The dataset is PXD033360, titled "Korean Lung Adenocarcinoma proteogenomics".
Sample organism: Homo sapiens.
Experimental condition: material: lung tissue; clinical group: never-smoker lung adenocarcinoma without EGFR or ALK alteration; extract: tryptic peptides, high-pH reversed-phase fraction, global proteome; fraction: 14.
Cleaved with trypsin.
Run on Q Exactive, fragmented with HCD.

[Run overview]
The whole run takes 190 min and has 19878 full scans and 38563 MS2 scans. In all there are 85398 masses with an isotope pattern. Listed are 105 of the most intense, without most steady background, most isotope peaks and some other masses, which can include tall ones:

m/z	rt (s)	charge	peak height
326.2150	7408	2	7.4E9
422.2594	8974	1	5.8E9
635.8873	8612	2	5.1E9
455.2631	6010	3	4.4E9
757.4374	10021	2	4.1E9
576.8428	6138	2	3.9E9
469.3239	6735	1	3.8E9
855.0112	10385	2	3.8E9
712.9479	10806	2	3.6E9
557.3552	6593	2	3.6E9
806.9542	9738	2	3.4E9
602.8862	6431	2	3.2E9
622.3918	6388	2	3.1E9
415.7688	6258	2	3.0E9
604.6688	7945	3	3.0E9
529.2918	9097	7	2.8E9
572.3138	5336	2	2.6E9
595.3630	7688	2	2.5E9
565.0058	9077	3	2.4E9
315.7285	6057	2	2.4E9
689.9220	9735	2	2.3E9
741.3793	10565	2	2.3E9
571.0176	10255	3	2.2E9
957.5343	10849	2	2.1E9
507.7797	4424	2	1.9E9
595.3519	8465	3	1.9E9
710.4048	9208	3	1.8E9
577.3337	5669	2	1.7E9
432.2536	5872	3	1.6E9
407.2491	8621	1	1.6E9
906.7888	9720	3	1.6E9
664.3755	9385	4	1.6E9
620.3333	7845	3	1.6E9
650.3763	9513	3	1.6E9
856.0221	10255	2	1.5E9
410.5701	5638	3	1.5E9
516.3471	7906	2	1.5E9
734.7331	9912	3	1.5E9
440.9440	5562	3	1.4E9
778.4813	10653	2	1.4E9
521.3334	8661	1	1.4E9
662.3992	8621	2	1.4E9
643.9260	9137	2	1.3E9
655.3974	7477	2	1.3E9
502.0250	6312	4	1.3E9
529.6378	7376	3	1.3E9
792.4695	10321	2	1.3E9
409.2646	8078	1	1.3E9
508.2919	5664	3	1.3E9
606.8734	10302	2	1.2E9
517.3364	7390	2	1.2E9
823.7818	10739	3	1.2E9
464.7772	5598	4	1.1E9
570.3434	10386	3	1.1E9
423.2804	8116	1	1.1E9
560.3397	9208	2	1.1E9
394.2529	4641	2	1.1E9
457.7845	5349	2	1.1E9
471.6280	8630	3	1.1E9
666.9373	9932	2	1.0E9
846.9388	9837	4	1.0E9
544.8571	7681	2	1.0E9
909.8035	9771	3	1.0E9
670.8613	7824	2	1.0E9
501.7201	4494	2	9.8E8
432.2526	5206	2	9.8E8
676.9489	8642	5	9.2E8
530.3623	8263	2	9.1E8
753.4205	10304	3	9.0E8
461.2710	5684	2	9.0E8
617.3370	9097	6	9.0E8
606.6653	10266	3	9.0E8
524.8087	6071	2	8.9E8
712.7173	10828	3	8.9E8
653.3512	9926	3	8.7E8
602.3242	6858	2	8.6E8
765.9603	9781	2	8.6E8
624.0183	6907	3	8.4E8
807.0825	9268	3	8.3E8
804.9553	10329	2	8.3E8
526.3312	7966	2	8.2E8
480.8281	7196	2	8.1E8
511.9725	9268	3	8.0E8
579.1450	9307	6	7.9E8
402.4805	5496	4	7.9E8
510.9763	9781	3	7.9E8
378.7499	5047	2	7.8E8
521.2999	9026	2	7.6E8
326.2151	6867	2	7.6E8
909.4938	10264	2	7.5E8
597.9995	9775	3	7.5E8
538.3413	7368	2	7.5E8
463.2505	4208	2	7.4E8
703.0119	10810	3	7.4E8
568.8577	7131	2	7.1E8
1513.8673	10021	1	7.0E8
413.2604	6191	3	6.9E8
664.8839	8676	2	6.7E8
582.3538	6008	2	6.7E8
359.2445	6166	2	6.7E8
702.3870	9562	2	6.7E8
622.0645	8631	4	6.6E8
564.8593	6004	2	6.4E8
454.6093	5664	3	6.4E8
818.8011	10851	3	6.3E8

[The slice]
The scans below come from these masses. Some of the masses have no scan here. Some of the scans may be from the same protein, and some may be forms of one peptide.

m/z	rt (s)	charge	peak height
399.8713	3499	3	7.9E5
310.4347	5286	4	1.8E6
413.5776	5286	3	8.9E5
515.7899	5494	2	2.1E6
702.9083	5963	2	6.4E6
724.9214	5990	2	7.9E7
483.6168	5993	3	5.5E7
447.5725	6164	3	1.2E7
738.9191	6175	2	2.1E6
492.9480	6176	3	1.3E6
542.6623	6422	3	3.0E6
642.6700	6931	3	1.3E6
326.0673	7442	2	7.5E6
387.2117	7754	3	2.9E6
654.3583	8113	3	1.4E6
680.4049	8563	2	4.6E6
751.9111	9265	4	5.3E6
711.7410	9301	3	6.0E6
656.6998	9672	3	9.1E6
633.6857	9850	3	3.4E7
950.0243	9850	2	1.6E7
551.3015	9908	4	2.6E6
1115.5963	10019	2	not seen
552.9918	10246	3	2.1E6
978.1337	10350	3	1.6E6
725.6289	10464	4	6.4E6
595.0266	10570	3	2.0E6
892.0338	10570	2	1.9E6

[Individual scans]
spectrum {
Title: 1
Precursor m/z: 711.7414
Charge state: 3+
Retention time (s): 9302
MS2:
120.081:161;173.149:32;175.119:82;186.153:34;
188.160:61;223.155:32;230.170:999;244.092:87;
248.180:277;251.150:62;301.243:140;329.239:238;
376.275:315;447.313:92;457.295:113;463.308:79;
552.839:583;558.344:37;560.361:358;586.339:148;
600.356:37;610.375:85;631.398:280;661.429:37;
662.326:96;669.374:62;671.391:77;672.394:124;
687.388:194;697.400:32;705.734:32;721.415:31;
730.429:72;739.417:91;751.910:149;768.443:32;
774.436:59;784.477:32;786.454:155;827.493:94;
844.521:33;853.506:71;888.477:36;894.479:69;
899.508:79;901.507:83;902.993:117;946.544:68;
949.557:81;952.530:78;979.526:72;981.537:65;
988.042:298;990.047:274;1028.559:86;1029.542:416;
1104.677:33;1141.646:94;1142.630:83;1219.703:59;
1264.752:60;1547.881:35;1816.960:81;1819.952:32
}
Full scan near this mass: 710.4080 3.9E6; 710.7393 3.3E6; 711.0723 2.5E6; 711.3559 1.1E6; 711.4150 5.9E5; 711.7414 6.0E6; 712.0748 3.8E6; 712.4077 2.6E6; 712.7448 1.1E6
What each peak is: immonium F at 120.081, y2-18^2 at 223.155, whole tag at 230.170, int QD at 244.092, a1 at 301.243, b1 at 329.239, y1 at 376.275, b2 at 457.295, y2 at 463.308, y8^2 at 552.839, a3 at 558.344, y3 at 560.361, b3 at 586.339, y4 at 631.398, b4-18 at 669.374, b4 at 687.388, precursor-18^3 at 705.734, b11^2 at 751.910, b5-18 at 768.443, y12^2 at 774.436, b5 at 786.454, y6-17 at 827.493, y6 at 844.521, y14-17^2 at 894.479, y14^2 at 902.993, b7 at 1029.542, y8 at 1104.677, b8 at 1142.630, y9 at 1219.703, y12 at 1547.881
Rank 1: (tmt)-VQQ(deam)TVQDLFGRAPSK(tmt)
Match confidence: confident
Close rivals: none close
From: Stress-70 protein, mitochondrial (HSPA9, P38646)

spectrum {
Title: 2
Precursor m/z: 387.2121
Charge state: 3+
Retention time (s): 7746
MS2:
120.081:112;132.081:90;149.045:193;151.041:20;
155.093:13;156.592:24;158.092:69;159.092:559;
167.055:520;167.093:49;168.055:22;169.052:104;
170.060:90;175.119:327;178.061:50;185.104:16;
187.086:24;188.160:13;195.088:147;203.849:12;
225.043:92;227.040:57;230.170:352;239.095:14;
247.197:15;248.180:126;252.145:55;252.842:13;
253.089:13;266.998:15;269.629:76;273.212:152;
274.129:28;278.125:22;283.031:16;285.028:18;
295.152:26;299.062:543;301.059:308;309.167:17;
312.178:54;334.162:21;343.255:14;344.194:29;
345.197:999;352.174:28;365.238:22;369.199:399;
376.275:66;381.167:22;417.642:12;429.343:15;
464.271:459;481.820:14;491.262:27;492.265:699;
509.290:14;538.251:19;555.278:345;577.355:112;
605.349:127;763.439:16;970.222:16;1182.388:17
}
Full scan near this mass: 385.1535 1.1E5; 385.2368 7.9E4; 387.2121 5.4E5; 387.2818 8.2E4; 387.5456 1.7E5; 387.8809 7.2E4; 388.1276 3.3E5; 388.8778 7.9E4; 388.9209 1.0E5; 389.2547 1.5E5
What each peak is: immonium F at 120.081, y2^2 at 156.592, y1-17 at 158.092, immonium W at 159.092, int GH-28 at 167.093, y1 at 175.119, y3^2 at 185.104, int GH at 195.088, whole tag at 230.170, y4-17^2 at 269.629, y2-17 at 295.152, y2 at 312.178, b1 at 345.197, y3-17 at 352.174, y3 at 369.199, int WGH at 381.167, a2 at 464.271, b2 at 492.265, y4-17 at 538.251, y4 at 555.278, a3 at 577.355, b3 at 605.349
Rank 1: (tmt)-DFIWGHR
Match confidence: confident
Close rivals: none close
From: GDP-fucose protein O-fucosyltransferase 2 (POFUT2, Q9Y2G5)

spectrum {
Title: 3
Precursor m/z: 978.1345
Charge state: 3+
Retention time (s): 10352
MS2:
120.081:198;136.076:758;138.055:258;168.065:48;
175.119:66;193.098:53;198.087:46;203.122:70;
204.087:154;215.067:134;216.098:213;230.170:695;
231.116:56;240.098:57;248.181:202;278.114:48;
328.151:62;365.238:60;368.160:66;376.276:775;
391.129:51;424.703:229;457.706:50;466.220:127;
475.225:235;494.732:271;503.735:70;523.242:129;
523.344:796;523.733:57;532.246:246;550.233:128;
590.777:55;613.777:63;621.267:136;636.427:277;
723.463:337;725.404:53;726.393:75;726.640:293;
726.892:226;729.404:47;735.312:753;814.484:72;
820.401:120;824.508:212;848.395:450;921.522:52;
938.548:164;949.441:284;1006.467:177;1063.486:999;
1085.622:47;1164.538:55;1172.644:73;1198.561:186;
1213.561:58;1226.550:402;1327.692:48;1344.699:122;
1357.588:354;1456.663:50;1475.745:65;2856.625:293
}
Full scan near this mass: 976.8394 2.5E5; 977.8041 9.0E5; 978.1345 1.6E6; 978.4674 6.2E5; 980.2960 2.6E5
What each peak is: immonium F at 120.081, immonium Y at 136.076, int NT-18 at 198.087, int MV-28 at 203.122, int NT at 216.098, whole tag at 230.170, int MV at 231.116, int GGY at 278.114, y1 at 376.276, int MGDS at 391.129, y2 at 523.344, b2 at 550.233, b3 at 621.267, y3 at 636.427, y4 at 723.463, b4 at 735.312, a5 at 820.401, y5 at 824.508, b5 at 848.395, y6-17 at 921.522, y6 at 938.548, b6 at 949.441, b7 at 1006.467, b8 at 1063.486, y7 at 1085.622, y8 at 1172.644, a9 at 1198.561, b9 at 1226.550, y10 at 1344.699, b10 at 1357.588, b11 at 1456.663, y11 at 1475.745
Rank 1: (tmt)-C(cam)C(cam)ANLTGGYMVMGDSFNTSLFK(tmt) via the M+1 peak
Match confidence: confident
Close rivals: none close
From: Protein transport protein Sec23B (SEC23B, Q15437)

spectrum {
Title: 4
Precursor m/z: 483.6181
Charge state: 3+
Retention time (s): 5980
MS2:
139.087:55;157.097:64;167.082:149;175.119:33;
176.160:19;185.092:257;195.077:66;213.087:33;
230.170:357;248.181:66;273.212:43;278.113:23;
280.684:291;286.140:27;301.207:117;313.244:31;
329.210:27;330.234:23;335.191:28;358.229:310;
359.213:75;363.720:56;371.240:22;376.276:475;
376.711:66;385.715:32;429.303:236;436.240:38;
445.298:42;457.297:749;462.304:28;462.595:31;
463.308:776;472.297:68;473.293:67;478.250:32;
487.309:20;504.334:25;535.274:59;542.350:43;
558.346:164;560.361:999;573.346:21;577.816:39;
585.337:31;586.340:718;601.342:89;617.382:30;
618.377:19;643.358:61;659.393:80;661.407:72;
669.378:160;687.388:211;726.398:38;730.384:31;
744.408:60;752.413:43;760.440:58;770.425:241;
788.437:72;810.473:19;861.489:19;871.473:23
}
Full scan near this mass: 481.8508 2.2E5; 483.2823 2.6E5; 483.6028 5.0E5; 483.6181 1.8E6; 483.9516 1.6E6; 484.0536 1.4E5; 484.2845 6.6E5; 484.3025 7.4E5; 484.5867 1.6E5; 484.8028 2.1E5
What each peak is: int GV at 157.097, int PS-18 at 167.082, int PS at 185.092, whole tag at 230.170, a1 at 273.212, y3^2 at 280.684, int GVE at 286.140, b1 at 301.207, a2 at 330.234, b2 at 358.229, y1 at 376.276, a3 at 429.303, y2-18 at 445.298, b3 at 457.297, y2 at 463.308, y3-18 at 542.350, a4 at 558.346, y3 at 560.361, b4 at 586.340, a5 at 659.393, y4 at 661.407, b5-18 at 669.378, b5 at 687.388, a6 at 760.440, b6-18 at 770.425, b6 at 788.437, b7-18 at 871.473
Rank 1: (tmt)-AGVETTTPSK(tmt)
Match confidence: confident
Close rivals: none close
From: Immunoglobulin lambda constant 2 (IGLC2, P0DOY2) (or a close relative)

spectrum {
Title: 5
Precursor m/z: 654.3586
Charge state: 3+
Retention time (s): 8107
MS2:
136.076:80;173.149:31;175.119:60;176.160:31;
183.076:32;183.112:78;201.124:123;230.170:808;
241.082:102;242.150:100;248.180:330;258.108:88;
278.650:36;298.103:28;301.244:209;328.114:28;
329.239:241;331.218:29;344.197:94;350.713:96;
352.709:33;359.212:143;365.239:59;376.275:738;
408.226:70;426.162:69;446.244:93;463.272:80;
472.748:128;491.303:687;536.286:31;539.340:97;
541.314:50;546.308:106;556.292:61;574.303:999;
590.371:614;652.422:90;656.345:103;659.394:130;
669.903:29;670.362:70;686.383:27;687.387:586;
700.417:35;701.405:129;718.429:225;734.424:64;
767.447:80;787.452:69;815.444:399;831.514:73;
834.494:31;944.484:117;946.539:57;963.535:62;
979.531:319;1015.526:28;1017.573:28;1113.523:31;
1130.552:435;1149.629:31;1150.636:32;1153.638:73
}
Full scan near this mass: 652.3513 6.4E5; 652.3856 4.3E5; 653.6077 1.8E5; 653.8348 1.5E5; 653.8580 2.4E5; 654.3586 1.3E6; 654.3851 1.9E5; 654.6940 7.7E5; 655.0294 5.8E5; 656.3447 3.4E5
What each peak is: whole tag at 230.170, int QL at 242.150, int QE at 258.108, a1 at 331.218, y4-18^2 at 350.713, b1 at 359.212, y1 at 376.275, b2 at 446.244, y2 at 491.303, a3 at 546.308, b3-18 at 556.292, b3 at 574.303, y3 at 590.371, a4 at 659.394, b4-17 at 670.362, b4 at 687.387, y4-18 at 700.417, y4-17 at 701.405, y4 at 718.429, a5 at 787.452, b5 at 815.444, y5 at 831.514, b6 at 944.484, y6 at 946.539, b7 at 1015.526, y7 at 1017.573, b8-17 at 1113.523, b8 at 1130.552
Rank 1: (tmt)-ESQLQEADLQVDK(tmt)
Match confidence: confident
Close rivals: none close
From: Oligophrenin-1 (OPHN1, O60890)

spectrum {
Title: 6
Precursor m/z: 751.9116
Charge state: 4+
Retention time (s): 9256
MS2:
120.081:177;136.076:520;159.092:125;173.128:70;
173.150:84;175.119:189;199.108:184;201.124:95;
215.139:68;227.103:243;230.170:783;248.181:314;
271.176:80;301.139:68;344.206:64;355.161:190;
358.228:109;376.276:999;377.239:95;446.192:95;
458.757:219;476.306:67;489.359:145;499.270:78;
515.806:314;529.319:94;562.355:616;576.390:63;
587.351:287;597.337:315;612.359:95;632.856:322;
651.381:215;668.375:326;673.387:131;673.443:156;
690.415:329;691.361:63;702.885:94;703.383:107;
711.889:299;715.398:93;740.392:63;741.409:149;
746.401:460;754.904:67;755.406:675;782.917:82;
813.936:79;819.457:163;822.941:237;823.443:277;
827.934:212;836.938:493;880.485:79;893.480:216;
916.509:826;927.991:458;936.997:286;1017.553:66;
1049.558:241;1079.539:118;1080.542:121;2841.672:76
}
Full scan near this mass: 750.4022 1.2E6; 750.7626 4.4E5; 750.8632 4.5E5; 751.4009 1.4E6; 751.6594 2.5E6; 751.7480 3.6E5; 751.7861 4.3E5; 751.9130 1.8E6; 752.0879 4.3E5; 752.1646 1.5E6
What each peak is: immonium Y at 136.076, immonium W at 159.092, int LS-28 at 173.128, int TP at 199.108, int LS at 201.124, int LT at 215.139, int PE at 227.103, whole tag at 230.170, int PEQ at 355.161, b1 at 358.228, y1 at 376.276, y5^2 at 458.757, b5^2 at 515.806, y2 at 562.355, b6^2 at 597.337, b7^2 at 632.856, b8^2 at 668.375, y3-17 at 673.387, y3 at 690.415, b9-18^2 at 702.885, b9-17^2 at 703.383, b9^2 at 711.889, b10-18^2 at 746.401, b10^2 at 755.406, y4 at 819.457, b11-18^2 at 827.934, b11^2 at 836.938, b12^2 at 893.480, y5 at 916.509, b13-18^2 at 927.991, b13^2 at 936.997, y6 at 1017.553
Rank 1: (tmt)-QSNNK(tmt)YAASSYLSLTPEQWK(tmt) via the M+2 peak
Match confidence: confident
Close rivals: none close
From: Immunoglobulin lambda constant 2 (IGLC2, P0DOY2) (or a close relative)

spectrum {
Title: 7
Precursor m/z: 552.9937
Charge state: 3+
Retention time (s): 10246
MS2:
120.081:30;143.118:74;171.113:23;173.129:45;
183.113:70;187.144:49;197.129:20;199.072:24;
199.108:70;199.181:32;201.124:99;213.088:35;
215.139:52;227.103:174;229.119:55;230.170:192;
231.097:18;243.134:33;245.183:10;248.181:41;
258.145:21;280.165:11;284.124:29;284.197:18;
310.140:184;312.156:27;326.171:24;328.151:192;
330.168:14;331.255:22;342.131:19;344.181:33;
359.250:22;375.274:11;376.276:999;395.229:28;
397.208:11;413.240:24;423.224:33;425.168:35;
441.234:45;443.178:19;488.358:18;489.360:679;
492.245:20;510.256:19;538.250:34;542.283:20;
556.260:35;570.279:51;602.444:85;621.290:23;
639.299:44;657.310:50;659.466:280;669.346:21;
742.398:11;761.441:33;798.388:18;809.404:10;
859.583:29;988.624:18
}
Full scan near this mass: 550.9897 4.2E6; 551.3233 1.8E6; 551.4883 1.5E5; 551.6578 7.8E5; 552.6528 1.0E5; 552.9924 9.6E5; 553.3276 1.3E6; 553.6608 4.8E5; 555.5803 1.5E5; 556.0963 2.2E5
What each peak is: int LG-28 at 143.118, int LG at 171.113, int TL-28 at 187.144, int TL-18 at 197.129, int PE-28 at 199.108, a2 at 201.124, int DP at 213.088, int TL at 215.139, int PE at 227.103, b2 at 229.119, whole tag at 230.170, int ET at 231.097, int LE at 243.134, y2^2 at 245.183, int SLG at 258.145, int LGL at 284.197, int PET-18 at 310.140, int LES-18 at 312.156, b3 at 326.171, int PET at 328.151, int LES at 330.168, int DPE at 342.131, int ETL at 344.181, y1-17 at 359.250, y1 at 376.276, int PETL at 441.234, int DPET at 443.178, y2 at 489.360, b5-18 at 538.250, b5 at 556.260, int PETLE at 570.279, y3 at 602.444, int PETLES at 657.310, y4 at 659.466, b6 at 669.346, b7 at 798.388, y6 at 859.583, y7 at 988.624
Rank 1: LDPETLESLGLIK(tmt)
Match confidence: confident
Close rivals: none close
From: THO complex subunit 2 (THOC2, Q8NI27)

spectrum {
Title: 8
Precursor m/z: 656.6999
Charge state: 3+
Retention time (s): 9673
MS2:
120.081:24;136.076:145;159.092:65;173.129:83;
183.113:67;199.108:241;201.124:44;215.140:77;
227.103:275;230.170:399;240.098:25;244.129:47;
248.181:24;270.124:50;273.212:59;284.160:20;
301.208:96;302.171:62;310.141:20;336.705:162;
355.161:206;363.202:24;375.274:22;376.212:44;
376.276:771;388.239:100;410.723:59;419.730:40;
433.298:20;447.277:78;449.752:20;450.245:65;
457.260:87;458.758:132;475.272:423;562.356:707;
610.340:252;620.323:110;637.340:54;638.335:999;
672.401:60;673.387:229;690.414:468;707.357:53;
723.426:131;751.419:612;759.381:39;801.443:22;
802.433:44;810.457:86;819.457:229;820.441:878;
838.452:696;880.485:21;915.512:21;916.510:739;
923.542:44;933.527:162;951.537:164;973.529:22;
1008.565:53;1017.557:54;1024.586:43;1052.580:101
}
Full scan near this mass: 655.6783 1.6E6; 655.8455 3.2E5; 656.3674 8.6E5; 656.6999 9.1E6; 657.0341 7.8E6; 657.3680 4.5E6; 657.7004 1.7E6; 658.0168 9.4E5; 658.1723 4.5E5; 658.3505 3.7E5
What each peak is: immonium Y at 136.076, immonium W at 159.092, int LS-28 at 173.129, int LS-18 at 183.113, int TP at 199.108, int LS at 201.124, int LT at 215.140, int PE at 227.103, whole tag at 230.170, a1 at 273.212, int SLT-18 at 284.160, b1 at 301.208, int SLT at 302.171, int PEQ at 355.161, y1 at 376.276, b2 at 388.239, a3 at 447.277, y5-18^2 at 449.752, y5-17^2 at 450.245, b3-18 at 457.260, y5^2 at 458.758, b3 at 475.272, y2 at 562.356, a4 at 610.340, b4-18 at 620.323, b4 at 638.335, y3-18 at 672.401, y3-17 at 673.387, y3 at 690.414, a5 at 723.426, b5 at 751.419, y4-18 at 801.443, y4-17 at 802.433, a6 at 810.457, y4 at 819.457, b6-18 at 820.441, b6 at 838.452, y5 at 916.510, a7 at 923.542, b7-18 at 933.527, b7 at 951.537, y6 at 1017.557, a8 at 1024.586, b8 at 1052.580
Rank 1: (tmt)-ASSYLSLTPEQWK(tmt)
Match confidence: confident
Close rivals: none close
From: Immunoglobulin lambda constant 2 (IGLC2, P0DOY2) (or a close relative)

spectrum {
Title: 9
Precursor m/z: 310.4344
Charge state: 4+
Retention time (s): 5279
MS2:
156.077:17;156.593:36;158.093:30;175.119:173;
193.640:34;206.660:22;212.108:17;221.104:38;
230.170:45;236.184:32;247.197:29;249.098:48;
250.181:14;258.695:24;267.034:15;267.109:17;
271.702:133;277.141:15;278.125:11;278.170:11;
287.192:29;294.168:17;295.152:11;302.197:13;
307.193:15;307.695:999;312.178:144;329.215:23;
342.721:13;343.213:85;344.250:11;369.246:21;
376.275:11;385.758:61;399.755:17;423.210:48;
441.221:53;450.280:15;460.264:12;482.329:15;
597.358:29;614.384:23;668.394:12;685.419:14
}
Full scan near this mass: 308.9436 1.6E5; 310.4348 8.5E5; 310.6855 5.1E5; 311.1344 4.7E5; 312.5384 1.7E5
What each peak is: y2^2 at 156.593, y1-17 at 158.093, y1 at 175.119, b1^2 at 193.640, y3-18^2 at 212.108, whole tag at 230.170, int EH-18 at 249.098, b2^2 at 250.181, int EH at 267.109, y2-18 at 294.168, y2-17 at 295.152, b3^2 at 307.695, y2 at 312.178, b4^2 at 343.213, b5^2 at 399.755, y3-18 at 423.210, y3 at 441.221, b2-17 at 482.329, b3-17 at 597.358, b3 at 614.384, b4-17 at 668.394, b4 at 685.419
Rank 1: (tmt)-RLDALEHR
Match confidence: confident
Close rivals: none close
From: MICAL-like protein 1 (MICALL1, Q8N3F8)

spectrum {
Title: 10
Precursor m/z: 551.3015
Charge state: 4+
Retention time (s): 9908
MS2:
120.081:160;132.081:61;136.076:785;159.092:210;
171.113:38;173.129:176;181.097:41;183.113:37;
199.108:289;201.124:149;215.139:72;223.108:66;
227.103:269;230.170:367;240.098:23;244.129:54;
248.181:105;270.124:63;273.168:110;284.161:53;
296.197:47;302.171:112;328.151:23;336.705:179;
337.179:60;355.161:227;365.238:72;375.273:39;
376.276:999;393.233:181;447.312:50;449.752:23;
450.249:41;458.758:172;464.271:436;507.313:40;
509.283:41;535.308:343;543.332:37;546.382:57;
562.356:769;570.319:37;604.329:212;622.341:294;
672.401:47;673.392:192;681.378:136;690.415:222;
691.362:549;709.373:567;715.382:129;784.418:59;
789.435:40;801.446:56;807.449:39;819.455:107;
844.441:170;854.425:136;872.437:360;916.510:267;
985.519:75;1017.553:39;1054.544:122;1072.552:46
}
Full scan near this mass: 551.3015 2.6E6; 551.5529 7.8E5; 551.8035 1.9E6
Compared with scan 8, this peptide measures about 234.10 Da heavier. The peaks in common include that scan's y1, y2, y3, y4, y5, y5^2 and y6. Moved by the same mass: scan 8's b1 to 535.308 (b3 here), b2 to 622.341 (b4 here), b3 to 709.373 (b5 here), b4 to 872.437 (b6 here), b5 to 985.519 (b7 here).
What each peak is: immonium Y at 136.076, immonium W at 159.092, int TP-28 at 171.113, int LS-28 at 173.129, int TP-18 at 181.097, int LS-18 at 183.113, int TP at 199.108, int LS at 201.124, int LT at 215.139, int PE at 227.103, whole tag at 230.170, y2-17^2 at 273.168, int SLT-18 at 284.161, int SLT at 302.171, int TPE at 328.151, int PEQ at 355.161, a1 at 365.238, y1 at 376.276, b1 at 393.233, y5-18^2 at 449.752, y5-17^2 at 450.249, y5^2 at 458.758, b2 at 464.271, a3 at 507.313, y6^2 at 509.283, b3 at 535.308, y2 at 562.356, b4-18 at 604.329, b4 at 622.341, y3-18 at 672.401, y3-17 at 673.392, a5 at 681.378, y3 at 690.415, b5-18 at 691.362, b5 at 709.373, y4-18 at 801.446, y4 at 819.455, a6 at 844.441, b6-18 at 854.425, b6 at 872.437, y5 at 916.510, b7 at 985.519, y6 at 1017.553, b8-18 at 1054.544, b8 at 1072.552
Rank 1: (tmt)-YAASSYLSLTPEQWK(tmt)
Match confidence: confident
Close rivals: none close
From: Immunoglobulin lambda constant 2 (IGLC2, P0DOY2) (or a close relative)

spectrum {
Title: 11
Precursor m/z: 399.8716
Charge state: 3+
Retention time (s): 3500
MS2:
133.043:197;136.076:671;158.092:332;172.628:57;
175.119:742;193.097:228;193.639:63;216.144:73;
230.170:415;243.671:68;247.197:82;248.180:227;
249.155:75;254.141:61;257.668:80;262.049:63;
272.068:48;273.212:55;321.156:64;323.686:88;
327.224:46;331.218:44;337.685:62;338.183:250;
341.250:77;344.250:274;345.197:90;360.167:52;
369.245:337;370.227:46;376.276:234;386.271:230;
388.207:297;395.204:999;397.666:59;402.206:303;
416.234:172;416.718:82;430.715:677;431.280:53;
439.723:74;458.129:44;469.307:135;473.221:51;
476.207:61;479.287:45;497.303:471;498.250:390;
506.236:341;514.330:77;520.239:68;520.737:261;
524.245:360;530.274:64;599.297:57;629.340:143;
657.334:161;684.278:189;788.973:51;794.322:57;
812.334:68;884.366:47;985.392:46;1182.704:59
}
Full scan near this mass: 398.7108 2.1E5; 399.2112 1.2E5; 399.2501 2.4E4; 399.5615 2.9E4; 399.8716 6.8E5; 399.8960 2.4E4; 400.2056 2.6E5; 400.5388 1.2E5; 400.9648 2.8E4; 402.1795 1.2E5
What each peak is: immonium C(cam) at 133.043, immonium Y at 136.076, y1-17 at 158.092, y1 at 175.119, b1^2 at 193.639, whole tag at 230.170, b2-17^2 at 249.155, b2^2 at 257.668, y2-17 at 321.156, b3^2 at 337.685, y2 at 338.183, b1 at 386.271, y3 at 395.204, y6-18^2 at 397.666, b4^2 at 402.206, b5^2 at 430.715, b2-17 at 497.303, y4-18 at 506.236, b2 at 514.330, y4 at 524.245, b3-17 at 657.334, y5 at 684.278, y6-18 at 794.322, y6 at 812.334
Rank 1: (tmt)-RQC(cam)EGYR
Match confidence: confident
Close rivals: none close
From: MICAL-like protein 1 (MICALL1, Q8N3F8)

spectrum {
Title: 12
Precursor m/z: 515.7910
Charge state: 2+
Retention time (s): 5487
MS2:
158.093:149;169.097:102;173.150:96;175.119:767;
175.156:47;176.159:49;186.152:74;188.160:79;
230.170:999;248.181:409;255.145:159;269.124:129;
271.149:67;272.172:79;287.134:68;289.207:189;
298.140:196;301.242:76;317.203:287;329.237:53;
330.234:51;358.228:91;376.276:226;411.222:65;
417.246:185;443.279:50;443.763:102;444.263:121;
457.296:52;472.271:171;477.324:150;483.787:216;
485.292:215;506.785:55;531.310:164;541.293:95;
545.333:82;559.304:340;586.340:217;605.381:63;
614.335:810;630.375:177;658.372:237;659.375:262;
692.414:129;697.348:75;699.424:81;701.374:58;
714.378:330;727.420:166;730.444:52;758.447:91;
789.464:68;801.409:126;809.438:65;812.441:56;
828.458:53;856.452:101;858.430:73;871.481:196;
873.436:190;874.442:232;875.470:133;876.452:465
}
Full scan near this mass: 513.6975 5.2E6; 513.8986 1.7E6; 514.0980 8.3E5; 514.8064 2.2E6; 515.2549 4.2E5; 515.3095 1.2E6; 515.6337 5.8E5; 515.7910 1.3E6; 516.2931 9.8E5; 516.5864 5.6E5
What each peak is: y1-17 at 158.093, y1 at 175.119, whole tag at 230.170, y2-17 at 287.134, a1 at 289.207, int PAE at 298.140, b1 at 317.203, int PAEI at 411.222, y3 at 417.246, a3 at 457.296, b3 at 485.292, precursor-18^2 at 506.785, a4 at 586.340, b4 at 614.335, y6-17 at 697.348, a5 at 699.424, y6 at 714.378, b5 at 727.420
Rank 1: (tmt)-SPAEIER
Match confidence: probable
Close rivals: none close
From: Xaa-Pro aminopeptidase 3 (XPNPEP3, Q9NQH7)

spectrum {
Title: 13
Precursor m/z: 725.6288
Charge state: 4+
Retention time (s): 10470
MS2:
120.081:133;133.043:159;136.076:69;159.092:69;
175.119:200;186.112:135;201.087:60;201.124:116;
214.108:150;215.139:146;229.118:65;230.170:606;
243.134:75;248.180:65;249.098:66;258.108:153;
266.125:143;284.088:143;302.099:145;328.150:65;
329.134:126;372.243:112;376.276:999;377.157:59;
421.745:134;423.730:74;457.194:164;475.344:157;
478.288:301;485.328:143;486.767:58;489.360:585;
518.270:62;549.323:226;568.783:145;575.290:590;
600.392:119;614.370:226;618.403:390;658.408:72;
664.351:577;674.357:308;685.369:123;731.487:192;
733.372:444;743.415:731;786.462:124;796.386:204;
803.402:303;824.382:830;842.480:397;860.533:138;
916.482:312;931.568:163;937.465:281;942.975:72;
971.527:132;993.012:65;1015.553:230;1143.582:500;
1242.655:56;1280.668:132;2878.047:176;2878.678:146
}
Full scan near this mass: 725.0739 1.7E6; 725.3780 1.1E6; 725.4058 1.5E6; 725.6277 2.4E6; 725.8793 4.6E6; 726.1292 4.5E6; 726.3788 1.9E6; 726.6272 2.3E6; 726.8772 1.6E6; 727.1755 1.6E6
What each peak is: immonium F at 120.081, immonium C(cam) at 133.043, y1 at 175.119, whole tag at 230.170, b2 at 478.288, y5 at 518.270, b3 at 549.323, y6 at 575.290, b4 at 664.351, y7 at 674.357, a5 at 796.386, y8 at 803.402, b5 at 824.382, y9 at 916.482, b6 at 937.465, b14^2 at 942.975, y10 at 1015.553, y12 at 1280.668
Rank 1: (tmt)-TFADC(cam)IQALLEQHQVLEVGGNTAR
Match confidence: confident
Close rivals: none close
From: General transcription factor 3C polypeptide 1 (GTF3C1, Q12789)
Probable co-eluting peptide: (tmt)-AALEEVEGDVAELELK(tmt), charge 3, m/z 725.07; its peaks: b2 at 372.243, y1 at 376.276, b3 at 485.328, y2 at 489.360, b4 at 614.370, y3 at 618.403, y4 at 731.487, b5 at 743.415, b6 at 842.480, y5 at 860.533, y6 at 931.568, b7 at 971.527

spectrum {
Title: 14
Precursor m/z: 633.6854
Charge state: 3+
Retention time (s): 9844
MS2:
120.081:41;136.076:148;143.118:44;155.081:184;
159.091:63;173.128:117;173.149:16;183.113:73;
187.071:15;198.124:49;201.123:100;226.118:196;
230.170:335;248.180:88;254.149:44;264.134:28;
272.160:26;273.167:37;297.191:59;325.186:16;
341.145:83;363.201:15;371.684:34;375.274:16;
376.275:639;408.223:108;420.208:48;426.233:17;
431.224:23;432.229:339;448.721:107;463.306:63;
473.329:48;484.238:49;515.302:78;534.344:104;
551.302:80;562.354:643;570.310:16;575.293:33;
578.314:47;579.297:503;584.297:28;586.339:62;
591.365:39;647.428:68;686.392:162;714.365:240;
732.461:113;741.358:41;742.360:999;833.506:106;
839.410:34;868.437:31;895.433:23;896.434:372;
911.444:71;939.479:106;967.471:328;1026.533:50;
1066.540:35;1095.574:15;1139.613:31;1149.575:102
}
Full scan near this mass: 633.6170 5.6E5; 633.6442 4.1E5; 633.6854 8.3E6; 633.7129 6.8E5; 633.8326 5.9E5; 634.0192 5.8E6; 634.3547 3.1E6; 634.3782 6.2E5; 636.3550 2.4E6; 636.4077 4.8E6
What each peak is: immonium F at 120.081, immonium Y at 136.076, int PG at 155.081, immonium W at 159.091, int VT-28 at 173.128, int VT-18 at 183.113, int VT at 201.123, int PGA at 226.118, whole tag at 230.170, int AVT-18 at 254.149, int AVT at 272.160, y2-17^2 at 273.167, int PGAV at 325.186, y1 at 376.275, int PGAVT at 426.233, b2 at 432.229, a3 at 551.302, y2 at 562.354, b3 at 579.297, a4 at 714.365, y4 at 732.461, b4 at 742.360, y5 at 833.506, b5 at 839.410, a6 at 868.437, b6 at 896.434, a7 at 939.479, b7 at 967.471, b8 at 1066.540, b9-18 at 1149.575
Rank 1: (tmt)-SDFYPGAVTVAWK(tmt)
Match confidence: confident
Close rivals: none close
From: Immunoglobulin lambda constant 2 (IGLC2, P0DOY2) (or a close relative)

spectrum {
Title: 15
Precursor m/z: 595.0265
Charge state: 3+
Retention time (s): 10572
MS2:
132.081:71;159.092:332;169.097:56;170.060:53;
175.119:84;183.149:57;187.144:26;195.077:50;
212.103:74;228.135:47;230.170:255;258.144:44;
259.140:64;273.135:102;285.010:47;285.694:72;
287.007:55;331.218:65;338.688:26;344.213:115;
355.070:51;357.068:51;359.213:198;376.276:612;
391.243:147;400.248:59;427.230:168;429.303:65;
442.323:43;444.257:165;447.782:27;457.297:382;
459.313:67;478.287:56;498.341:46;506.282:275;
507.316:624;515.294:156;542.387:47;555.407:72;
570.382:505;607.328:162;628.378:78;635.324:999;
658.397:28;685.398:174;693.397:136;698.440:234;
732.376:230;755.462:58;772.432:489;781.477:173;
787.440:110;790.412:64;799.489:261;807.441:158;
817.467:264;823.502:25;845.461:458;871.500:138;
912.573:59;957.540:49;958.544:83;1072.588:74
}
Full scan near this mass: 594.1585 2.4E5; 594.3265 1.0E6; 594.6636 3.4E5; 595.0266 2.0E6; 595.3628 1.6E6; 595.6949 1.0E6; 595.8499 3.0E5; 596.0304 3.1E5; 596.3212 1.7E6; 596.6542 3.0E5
What each peak is: y1 at 175.119, whole tag at 230.170, int SGI at 258.144, y2-17 at 259.140, b1 at 344.213, y4-17 at 427.230, a2 at 429.303, y4 at 444.257, b2 at 457.297, y5 at 515.294, a3 at 542.387, b3 at 570.382, y6 at 628.378, y7 at 685.398, b4 at 698.440, y8 at 772.432, b5-18 at 781.477, b5 at 799.489, y9 at 871.500, b6 at 912.573
Rank 1: (tmt)-NLIQTLVSGIAPATR
Match confidence: confident
Close rivals: none close
From: Chromosome transmission fidelity protein 18 homolog (CHTF18, Q8WVB6)
Probable co-eluting peptide: (tmt)-EFEPLLNWM(ox)K(tmt), charge 3, m/z 594.33; its peaks: y1 at 376.276, b2 at 506.282, b3 at 635.324, b4 at 732.376, b5 at 845.461, b6 at 958.544, b7 at 1072.588

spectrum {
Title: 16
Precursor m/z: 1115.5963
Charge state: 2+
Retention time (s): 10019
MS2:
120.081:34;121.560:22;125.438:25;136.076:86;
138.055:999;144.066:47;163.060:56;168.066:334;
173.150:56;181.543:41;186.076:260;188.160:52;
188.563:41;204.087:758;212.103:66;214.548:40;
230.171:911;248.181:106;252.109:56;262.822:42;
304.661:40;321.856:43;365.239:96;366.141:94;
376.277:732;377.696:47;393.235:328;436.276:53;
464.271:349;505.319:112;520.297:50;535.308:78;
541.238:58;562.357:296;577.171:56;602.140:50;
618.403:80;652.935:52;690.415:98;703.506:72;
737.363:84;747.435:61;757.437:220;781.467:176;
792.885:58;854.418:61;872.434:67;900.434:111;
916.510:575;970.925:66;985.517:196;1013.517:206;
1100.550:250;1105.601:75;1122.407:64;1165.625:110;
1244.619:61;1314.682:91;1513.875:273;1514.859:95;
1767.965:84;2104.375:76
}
What each peak is: immonium Y at 136.076, whole tag at 230.171, a1 at 365.239, y1 at 376.277, b1 at 393.235, a2 at 436.276, b2 at 464.271, b3 at 535.308, y2 at 562.357, y3 at 690.415, b5 at 737.363, a6 at 872.434, b6 at 900.434, y5 at 916.510, a7 at 985.517, b7 at 1013.517, b8 at 1100.550, b10 at 1314.682
Rank 1: (tmt)-YAAS(fo)SYLSLTPEQWK(tmt)
Match confidence: possible
Close rivals: (tmt)-YAASS(fo)YLSLTPEQWK(tmt) - possible; (tmt)-YAASSYLS(fo)LTPEQWK(tmt) - unlikely
From: Immunoglobulin lambda constant 2 (IGLC2, P0DOY2) (or a close relative)

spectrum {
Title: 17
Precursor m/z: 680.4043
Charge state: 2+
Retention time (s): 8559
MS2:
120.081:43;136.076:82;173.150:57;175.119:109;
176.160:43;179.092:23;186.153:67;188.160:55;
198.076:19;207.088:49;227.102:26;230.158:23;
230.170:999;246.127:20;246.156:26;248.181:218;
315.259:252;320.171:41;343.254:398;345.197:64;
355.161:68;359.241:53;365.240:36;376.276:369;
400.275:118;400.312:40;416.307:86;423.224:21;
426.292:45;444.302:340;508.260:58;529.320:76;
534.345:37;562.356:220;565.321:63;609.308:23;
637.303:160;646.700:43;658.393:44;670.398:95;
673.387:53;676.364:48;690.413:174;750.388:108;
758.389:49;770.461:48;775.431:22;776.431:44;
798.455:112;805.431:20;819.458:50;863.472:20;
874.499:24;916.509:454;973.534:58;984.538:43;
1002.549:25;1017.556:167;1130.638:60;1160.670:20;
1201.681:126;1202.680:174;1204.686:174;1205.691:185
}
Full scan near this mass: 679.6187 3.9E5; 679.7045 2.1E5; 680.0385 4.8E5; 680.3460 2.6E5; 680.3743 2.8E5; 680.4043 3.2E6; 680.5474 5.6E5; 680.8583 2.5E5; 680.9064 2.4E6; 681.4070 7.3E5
Relative to scan 8, the neutral mass is about 608.28 Da lighter. Shared peaks include scan 8's y1, y2, y3, y4, y5 and y6. Moved by the same mass: scan 8's b7 to 343.254 (b1 here), b8 to 444.302 (b2 here).
What each peak is: int PE at 227.102, whole tag at 230.170, a1 at 315.259, b1 at 343.254, int PEQ at 355.161, y1 at 376.276, a2 at 416.307, b2-18 at 426.292, b2 at 444.302, y2 at 562.356, b4 at 670.398, y3-17 at 673.387, y3 at 690.413, a5 at 770.461, b5 at 798.455, y4 at 819.458, y5 at 916.509, b6 at 984.538, y6 at 1017.556
Rank 1: (tmt)-LTPEQWK(tmt)
Match confidence: confident
Close rivals: none close
From: Immunoglobulin lambda constant 2 (IGLC2, P0DOY2) (or a close relative)

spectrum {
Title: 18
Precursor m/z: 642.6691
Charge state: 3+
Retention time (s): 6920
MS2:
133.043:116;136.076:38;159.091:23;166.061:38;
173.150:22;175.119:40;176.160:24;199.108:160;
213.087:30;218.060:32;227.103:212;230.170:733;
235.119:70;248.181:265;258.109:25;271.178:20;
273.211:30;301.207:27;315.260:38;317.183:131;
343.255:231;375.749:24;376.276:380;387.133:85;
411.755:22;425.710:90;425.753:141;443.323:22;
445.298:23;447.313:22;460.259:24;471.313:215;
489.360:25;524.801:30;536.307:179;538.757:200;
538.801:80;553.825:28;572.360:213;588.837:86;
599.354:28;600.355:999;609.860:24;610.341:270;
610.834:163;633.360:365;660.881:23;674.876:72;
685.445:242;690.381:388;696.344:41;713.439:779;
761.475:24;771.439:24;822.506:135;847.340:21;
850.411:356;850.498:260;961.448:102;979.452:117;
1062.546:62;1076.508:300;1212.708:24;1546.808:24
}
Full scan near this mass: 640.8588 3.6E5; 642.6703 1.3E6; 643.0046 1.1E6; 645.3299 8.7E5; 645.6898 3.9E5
What each peak is: immonium C(cam) at 133.043, int PE-28 at 199.108, int C(cam)G at 218.060, int PE at 227.103, whole tag at 230.170, int HP at 235.119, int QE at 258.109, a1 at 315.260, y3^2 at 317.183, b1 at 343.255, y1 at 376.276, int PEC(cam) at 387.133, y5^2 at 425.710, b5^2 at 425.753, a2 at 443.323, b2 at 471.313, y2 at 536.307, y7^2 at 538.757, b7^2 at 538.801, a3 at 572.360, b3 at 600.355, y3 at 633.360, a4 at 685.445, y4 at 690.381, b4 at 713.439, a5 at 822.506, y5 at 850.411, b5 at 850.498, y6-18 at 961.448, y6 at 979.452, y7 at 1076.508
Rank 1: (tmt)-LQEIHPEC(cam)GPC(cam)K(tmt)
Match confidence: confident
Close rivals: none close
From: General transcription factor 3C polypeptide 1 (GTF3C1, Q12789)

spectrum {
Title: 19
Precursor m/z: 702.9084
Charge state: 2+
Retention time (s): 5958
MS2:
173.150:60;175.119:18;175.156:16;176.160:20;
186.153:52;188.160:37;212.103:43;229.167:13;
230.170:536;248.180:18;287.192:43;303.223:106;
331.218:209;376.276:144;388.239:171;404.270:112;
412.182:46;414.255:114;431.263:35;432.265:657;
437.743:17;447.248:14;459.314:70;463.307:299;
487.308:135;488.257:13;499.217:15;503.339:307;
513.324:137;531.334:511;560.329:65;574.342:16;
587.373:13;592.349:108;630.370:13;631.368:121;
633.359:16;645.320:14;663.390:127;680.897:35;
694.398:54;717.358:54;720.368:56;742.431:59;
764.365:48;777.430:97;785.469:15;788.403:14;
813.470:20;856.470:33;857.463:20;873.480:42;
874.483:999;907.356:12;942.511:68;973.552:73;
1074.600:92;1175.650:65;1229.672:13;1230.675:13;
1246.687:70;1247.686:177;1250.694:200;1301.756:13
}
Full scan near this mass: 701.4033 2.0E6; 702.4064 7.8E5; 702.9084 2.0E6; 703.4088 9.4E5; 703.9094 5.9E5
What each peak is: int PN at 212.103, whole tag at 230.170, a1 at 303.223, b1 at 331.218, y1 at 376.276, a2 at 404.270, int PNAE at 412.182, b2-18 at 414.255, b2 at 432.265, y6^2 at 437.743, y2 at 463.307, int PNAES at 499.217, a3 at 503.339, b3-18 at 513.324, b3 at 531.334, y3-18 at 574.342, y3 at 592.349, y4 at 663.390, precursor-17^2 at 694.398, b5 at 742.431, y5 at 777.430, a6 at 785.469, b6 at 813.470, y6-18 at 856.470, y6-17 at 857.463, y6 at 874.483, b7 at 942.511, y7 at 973.552, y8 at 1074.600
Rank 1: (tmt)-TTVPNAESK(tmt)
Match confidence: confident
Close rivals: none close
From: THO complex subunit 2 (THOC2, Q8NI27)

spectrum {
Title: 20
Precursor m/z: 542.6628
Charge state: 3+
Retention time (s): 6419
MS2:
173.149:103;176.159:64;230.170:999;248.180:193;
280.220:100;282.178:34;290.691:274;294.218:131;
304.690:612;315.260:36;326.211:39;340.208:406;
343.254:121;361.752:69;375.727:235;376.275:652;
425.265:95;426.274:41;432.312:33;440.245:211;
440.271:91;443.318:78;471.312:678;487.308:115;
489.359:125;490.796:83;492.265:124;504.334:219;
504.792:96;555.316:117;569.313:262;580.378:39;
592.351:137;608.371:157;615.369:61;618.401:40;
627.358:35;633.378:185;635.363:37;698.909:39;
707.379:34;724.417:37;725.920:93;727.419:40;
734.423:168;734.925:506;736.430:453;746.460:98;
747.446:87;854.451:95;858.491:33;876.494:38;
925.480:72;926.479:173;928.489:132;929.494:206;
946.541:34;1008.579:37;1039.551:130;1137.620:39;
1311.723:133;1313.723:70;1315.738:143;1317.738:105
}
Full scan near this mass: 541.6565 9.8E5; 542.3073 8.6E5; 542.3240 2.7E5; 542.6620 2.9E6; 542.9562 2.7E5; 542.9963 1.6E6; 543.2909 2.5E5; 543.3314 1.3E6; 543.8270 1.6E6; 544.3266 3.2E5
What each peak is: whole tag at 230.170, b1^2 at 294.218, y1 at 376.275, b3^2 at 440.271, y2 at 489.359, b4^2 at 504.792, b5^2 at 569.313, y3 at 618.401, y4 at 747.446, b4 at 1008.579, y6 at 1039.551, b5 at 1137.620
Rank 1: (tmt)-K(tmt)EYEELK(tmt)
Match confidence: probable
Close rivals: none close
From: GDP-fucose protein O-fucosyltransferase 2 (POFUT2, Q9Y2G5) (or a close relative)
Probable co-eluting peptide: (tmt)-LQHAAELEQK(tmt), charge 3, m/z 542.32; its peaks: b2 at 471.312, y2 at 504.334, b3 at 608.371, y3 at 633.378, y4 at 746.460, y6 at 946.541

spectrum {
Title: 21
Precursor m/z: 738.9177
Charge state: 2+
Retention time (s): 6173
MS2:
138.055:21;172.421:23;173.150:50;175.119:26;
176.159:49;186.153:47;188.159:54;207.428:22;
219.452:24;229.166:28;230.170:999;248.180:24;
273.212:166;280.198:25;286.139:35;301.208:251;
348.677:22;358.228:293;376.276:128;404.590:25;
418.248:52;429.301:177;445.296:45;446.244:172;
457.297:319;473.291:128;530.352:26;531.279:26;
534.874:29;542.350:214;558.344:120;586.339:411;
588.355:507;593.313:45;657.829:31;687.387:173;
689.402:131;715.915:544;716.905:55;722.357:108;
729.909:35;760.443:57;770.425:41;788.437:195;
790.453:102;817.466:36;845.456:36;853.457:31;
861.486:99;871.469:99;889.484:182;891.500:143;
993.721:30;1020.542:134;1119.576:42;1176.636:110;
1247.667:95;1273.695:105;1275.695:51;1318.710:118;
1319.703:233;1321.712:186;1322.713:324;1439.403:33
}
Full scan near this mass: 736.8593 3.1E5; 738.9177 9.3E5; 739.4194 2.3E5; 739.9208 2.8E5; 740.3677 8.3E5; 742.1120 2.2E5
Relative to scan 4, this peptide measures about 27.99 Da heavier. The peaks in common include scan 4's b1, b2, b3, b4, b5, b6 and y1. Moved by the same mass: that scan's y3 to 588.355, y4 to 689.402.
What each peak is: whole tag at 230.170, a1 at 273.212, int GVE at 286.139, b1 at 301.208, b2 at 358.228, y1 at 376.276, a3 at 429.301, b3 at 457.297, y2-18 at 473.291, a4 at 558.344, b4 at 586.339, y3 at 588.355, b5 at 687.387, y4 at 689.402, precursor-18^2 at 729.909, a6 at 760.443, b6-18 at 770.425, b6 at 788.437, y5 at 790.453, a7 at 861.486, b7-18 at 871.469, b7 at 889.484, y6 at 891.500, y7 at 1020.542, y9 at 1176.636
Rank 1: (tmt)-AGVETTTPS(fo)K(tmt)
Match confidence: probable
Close rivals: none close
From: Immunoglobulin lambda constant 2 (IGLC2, P0DOY2) (or a close relative)

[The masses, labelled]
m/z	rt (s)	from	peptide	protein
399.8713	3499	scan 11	(tmt)-RQC(cam)EGYR	MICALL1
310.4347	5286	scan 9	(tmt)-RLDALEHR	MICALL1
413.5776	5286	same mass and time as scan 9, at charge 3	(tmt)-RLDALEHR	MICALL1
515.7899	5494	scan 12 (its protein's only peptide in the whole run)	(tmt)-SPAEIER	XPNPEP3 (rests on one peptide)
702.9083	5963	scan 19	(tmt)-TTVPNAESK(tmt)	THOC2
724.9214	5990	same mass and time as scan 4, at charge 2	(tmt)-AGVETTTPSK(tmt)	IGLC2 (or a close relative)
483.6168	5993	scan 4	(tmt)-AGVETTTPSK(tmt)	IGLC2 (or a close relative)
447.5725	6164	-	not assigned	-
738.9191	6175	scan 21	(tmt)-AGVETTTPS(fo)K(tmt)	IGLC2 (or a close relative)
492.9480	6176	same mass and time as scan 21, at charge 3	(tmt)-AGVETTTPS(fo)K(tmt)	IGLC2 (or a close relative)
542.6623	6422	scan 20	(tmt)-K(tmt)EYEELK(tmt)	POFUT2 (or a close relative)
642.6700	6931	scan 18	(tmt)-LQEIHPEC(cam)GPC(cam)K(tmt)	GTF3C1
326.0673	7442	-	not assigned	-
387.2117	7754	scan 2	(tmt)-DFIWGHR	POFUT2
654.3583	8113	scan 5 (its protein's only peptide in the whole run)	(tmt)-ESQLQEADLQVDK(tmt)	OPHN1 (rests on one peptide)
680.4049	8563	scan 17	(tmt)-LTPEQWK(tmt)	IGLC2 (or a close relative)
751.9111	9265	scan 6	(tmt)-QSNNK(tmt)YAASSYLSLTPEQWK(tmt) via the M+2 peak	IGLC2 (or a close relative)
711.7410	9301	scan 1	(tmt)-VQQ(deam)TVQDLFGRAPSK(tmt)	HSPA9
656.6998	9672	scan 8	(tmt)-ASSYLSLTPEQWK(tmt)	IGLC2 (or a close relative)
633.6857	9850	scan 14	(tmt)-SDFYPGAVTVAWK(tmt)	IGLC2 (or a close relative)
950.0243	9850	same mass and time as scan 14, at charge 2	(tmt)-SDFYPGAVTVAWK(tmt)	IGLC2 (or a close relative)
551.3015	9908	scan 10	(tmt)-YAASSYLSLTPEQWK(tmt)	IGLC2 (or a close relative)
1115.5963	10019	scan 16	(tmt)-YAAS(fo)SYLSLTPEQWK(tmt) (site uncertain)	IGLC2 (or a close relative)
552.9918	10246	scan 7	LDPETLESLGLIK(tmt)	THOC2
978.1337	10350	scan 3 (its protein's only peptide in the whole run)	(tmt)-C(cam)C(cam)ANLTGGYMVMGDSFNTSLFK(tmt) via the M+1 peak	SEC23B (rests on one peptide)
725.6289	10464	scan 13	(tmt)-TFADC(cam)IQALLEQHQVLEVGGNTAR	GTF3C1
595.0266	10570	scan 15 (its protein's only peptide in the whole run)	(tmt)-NLIQTLVSGIAPATR	CHTF18 (rests on one peptide)
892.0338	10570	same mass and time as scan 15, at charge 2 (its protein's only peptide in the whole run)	(tmt)-NLIQTLVSGIAPATR	CHTF18 (rests on one peptide)

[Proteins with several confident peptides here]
- Scans 2 and 20: 2 peptides of GDP-fucose protein O-fucosyltransferase 2 (POFUT2, Q9Y2G5). These scans cover residues 297-303 and 337-343 of its 429 residues. 1 of the peptides could also come from a close relative.
- Scans 4, 6, 8, 10, 14, 16, 17 and 21: 6 peptides of Immunoglobulin lambda constant 2 (IGLC2, P0DOY2). These scans cover residues 31-43 and 51-80 of its 106 residues. Each could also come from a close relative.
- Scans 7 and 19: 2 peptides of THO complex subunit 2 (THOC2, Q8NI27). These scans cover residues 127-139 and 1344-1352 of its 1593 residues.
- Scans 9 and 11: 2 peptides of MICAL-like protein 1 (MICALL1, Q8N3F8). These scans cover residues 14-20 and 694-701 of its 863 residues.
- Scans 13 and 18: 2 peptides of General transcription factor 3C polypeptide 1 (GTF3C1, Q12789). These scans cover residues 310-321 and 1779-1802 of its 2109 residues.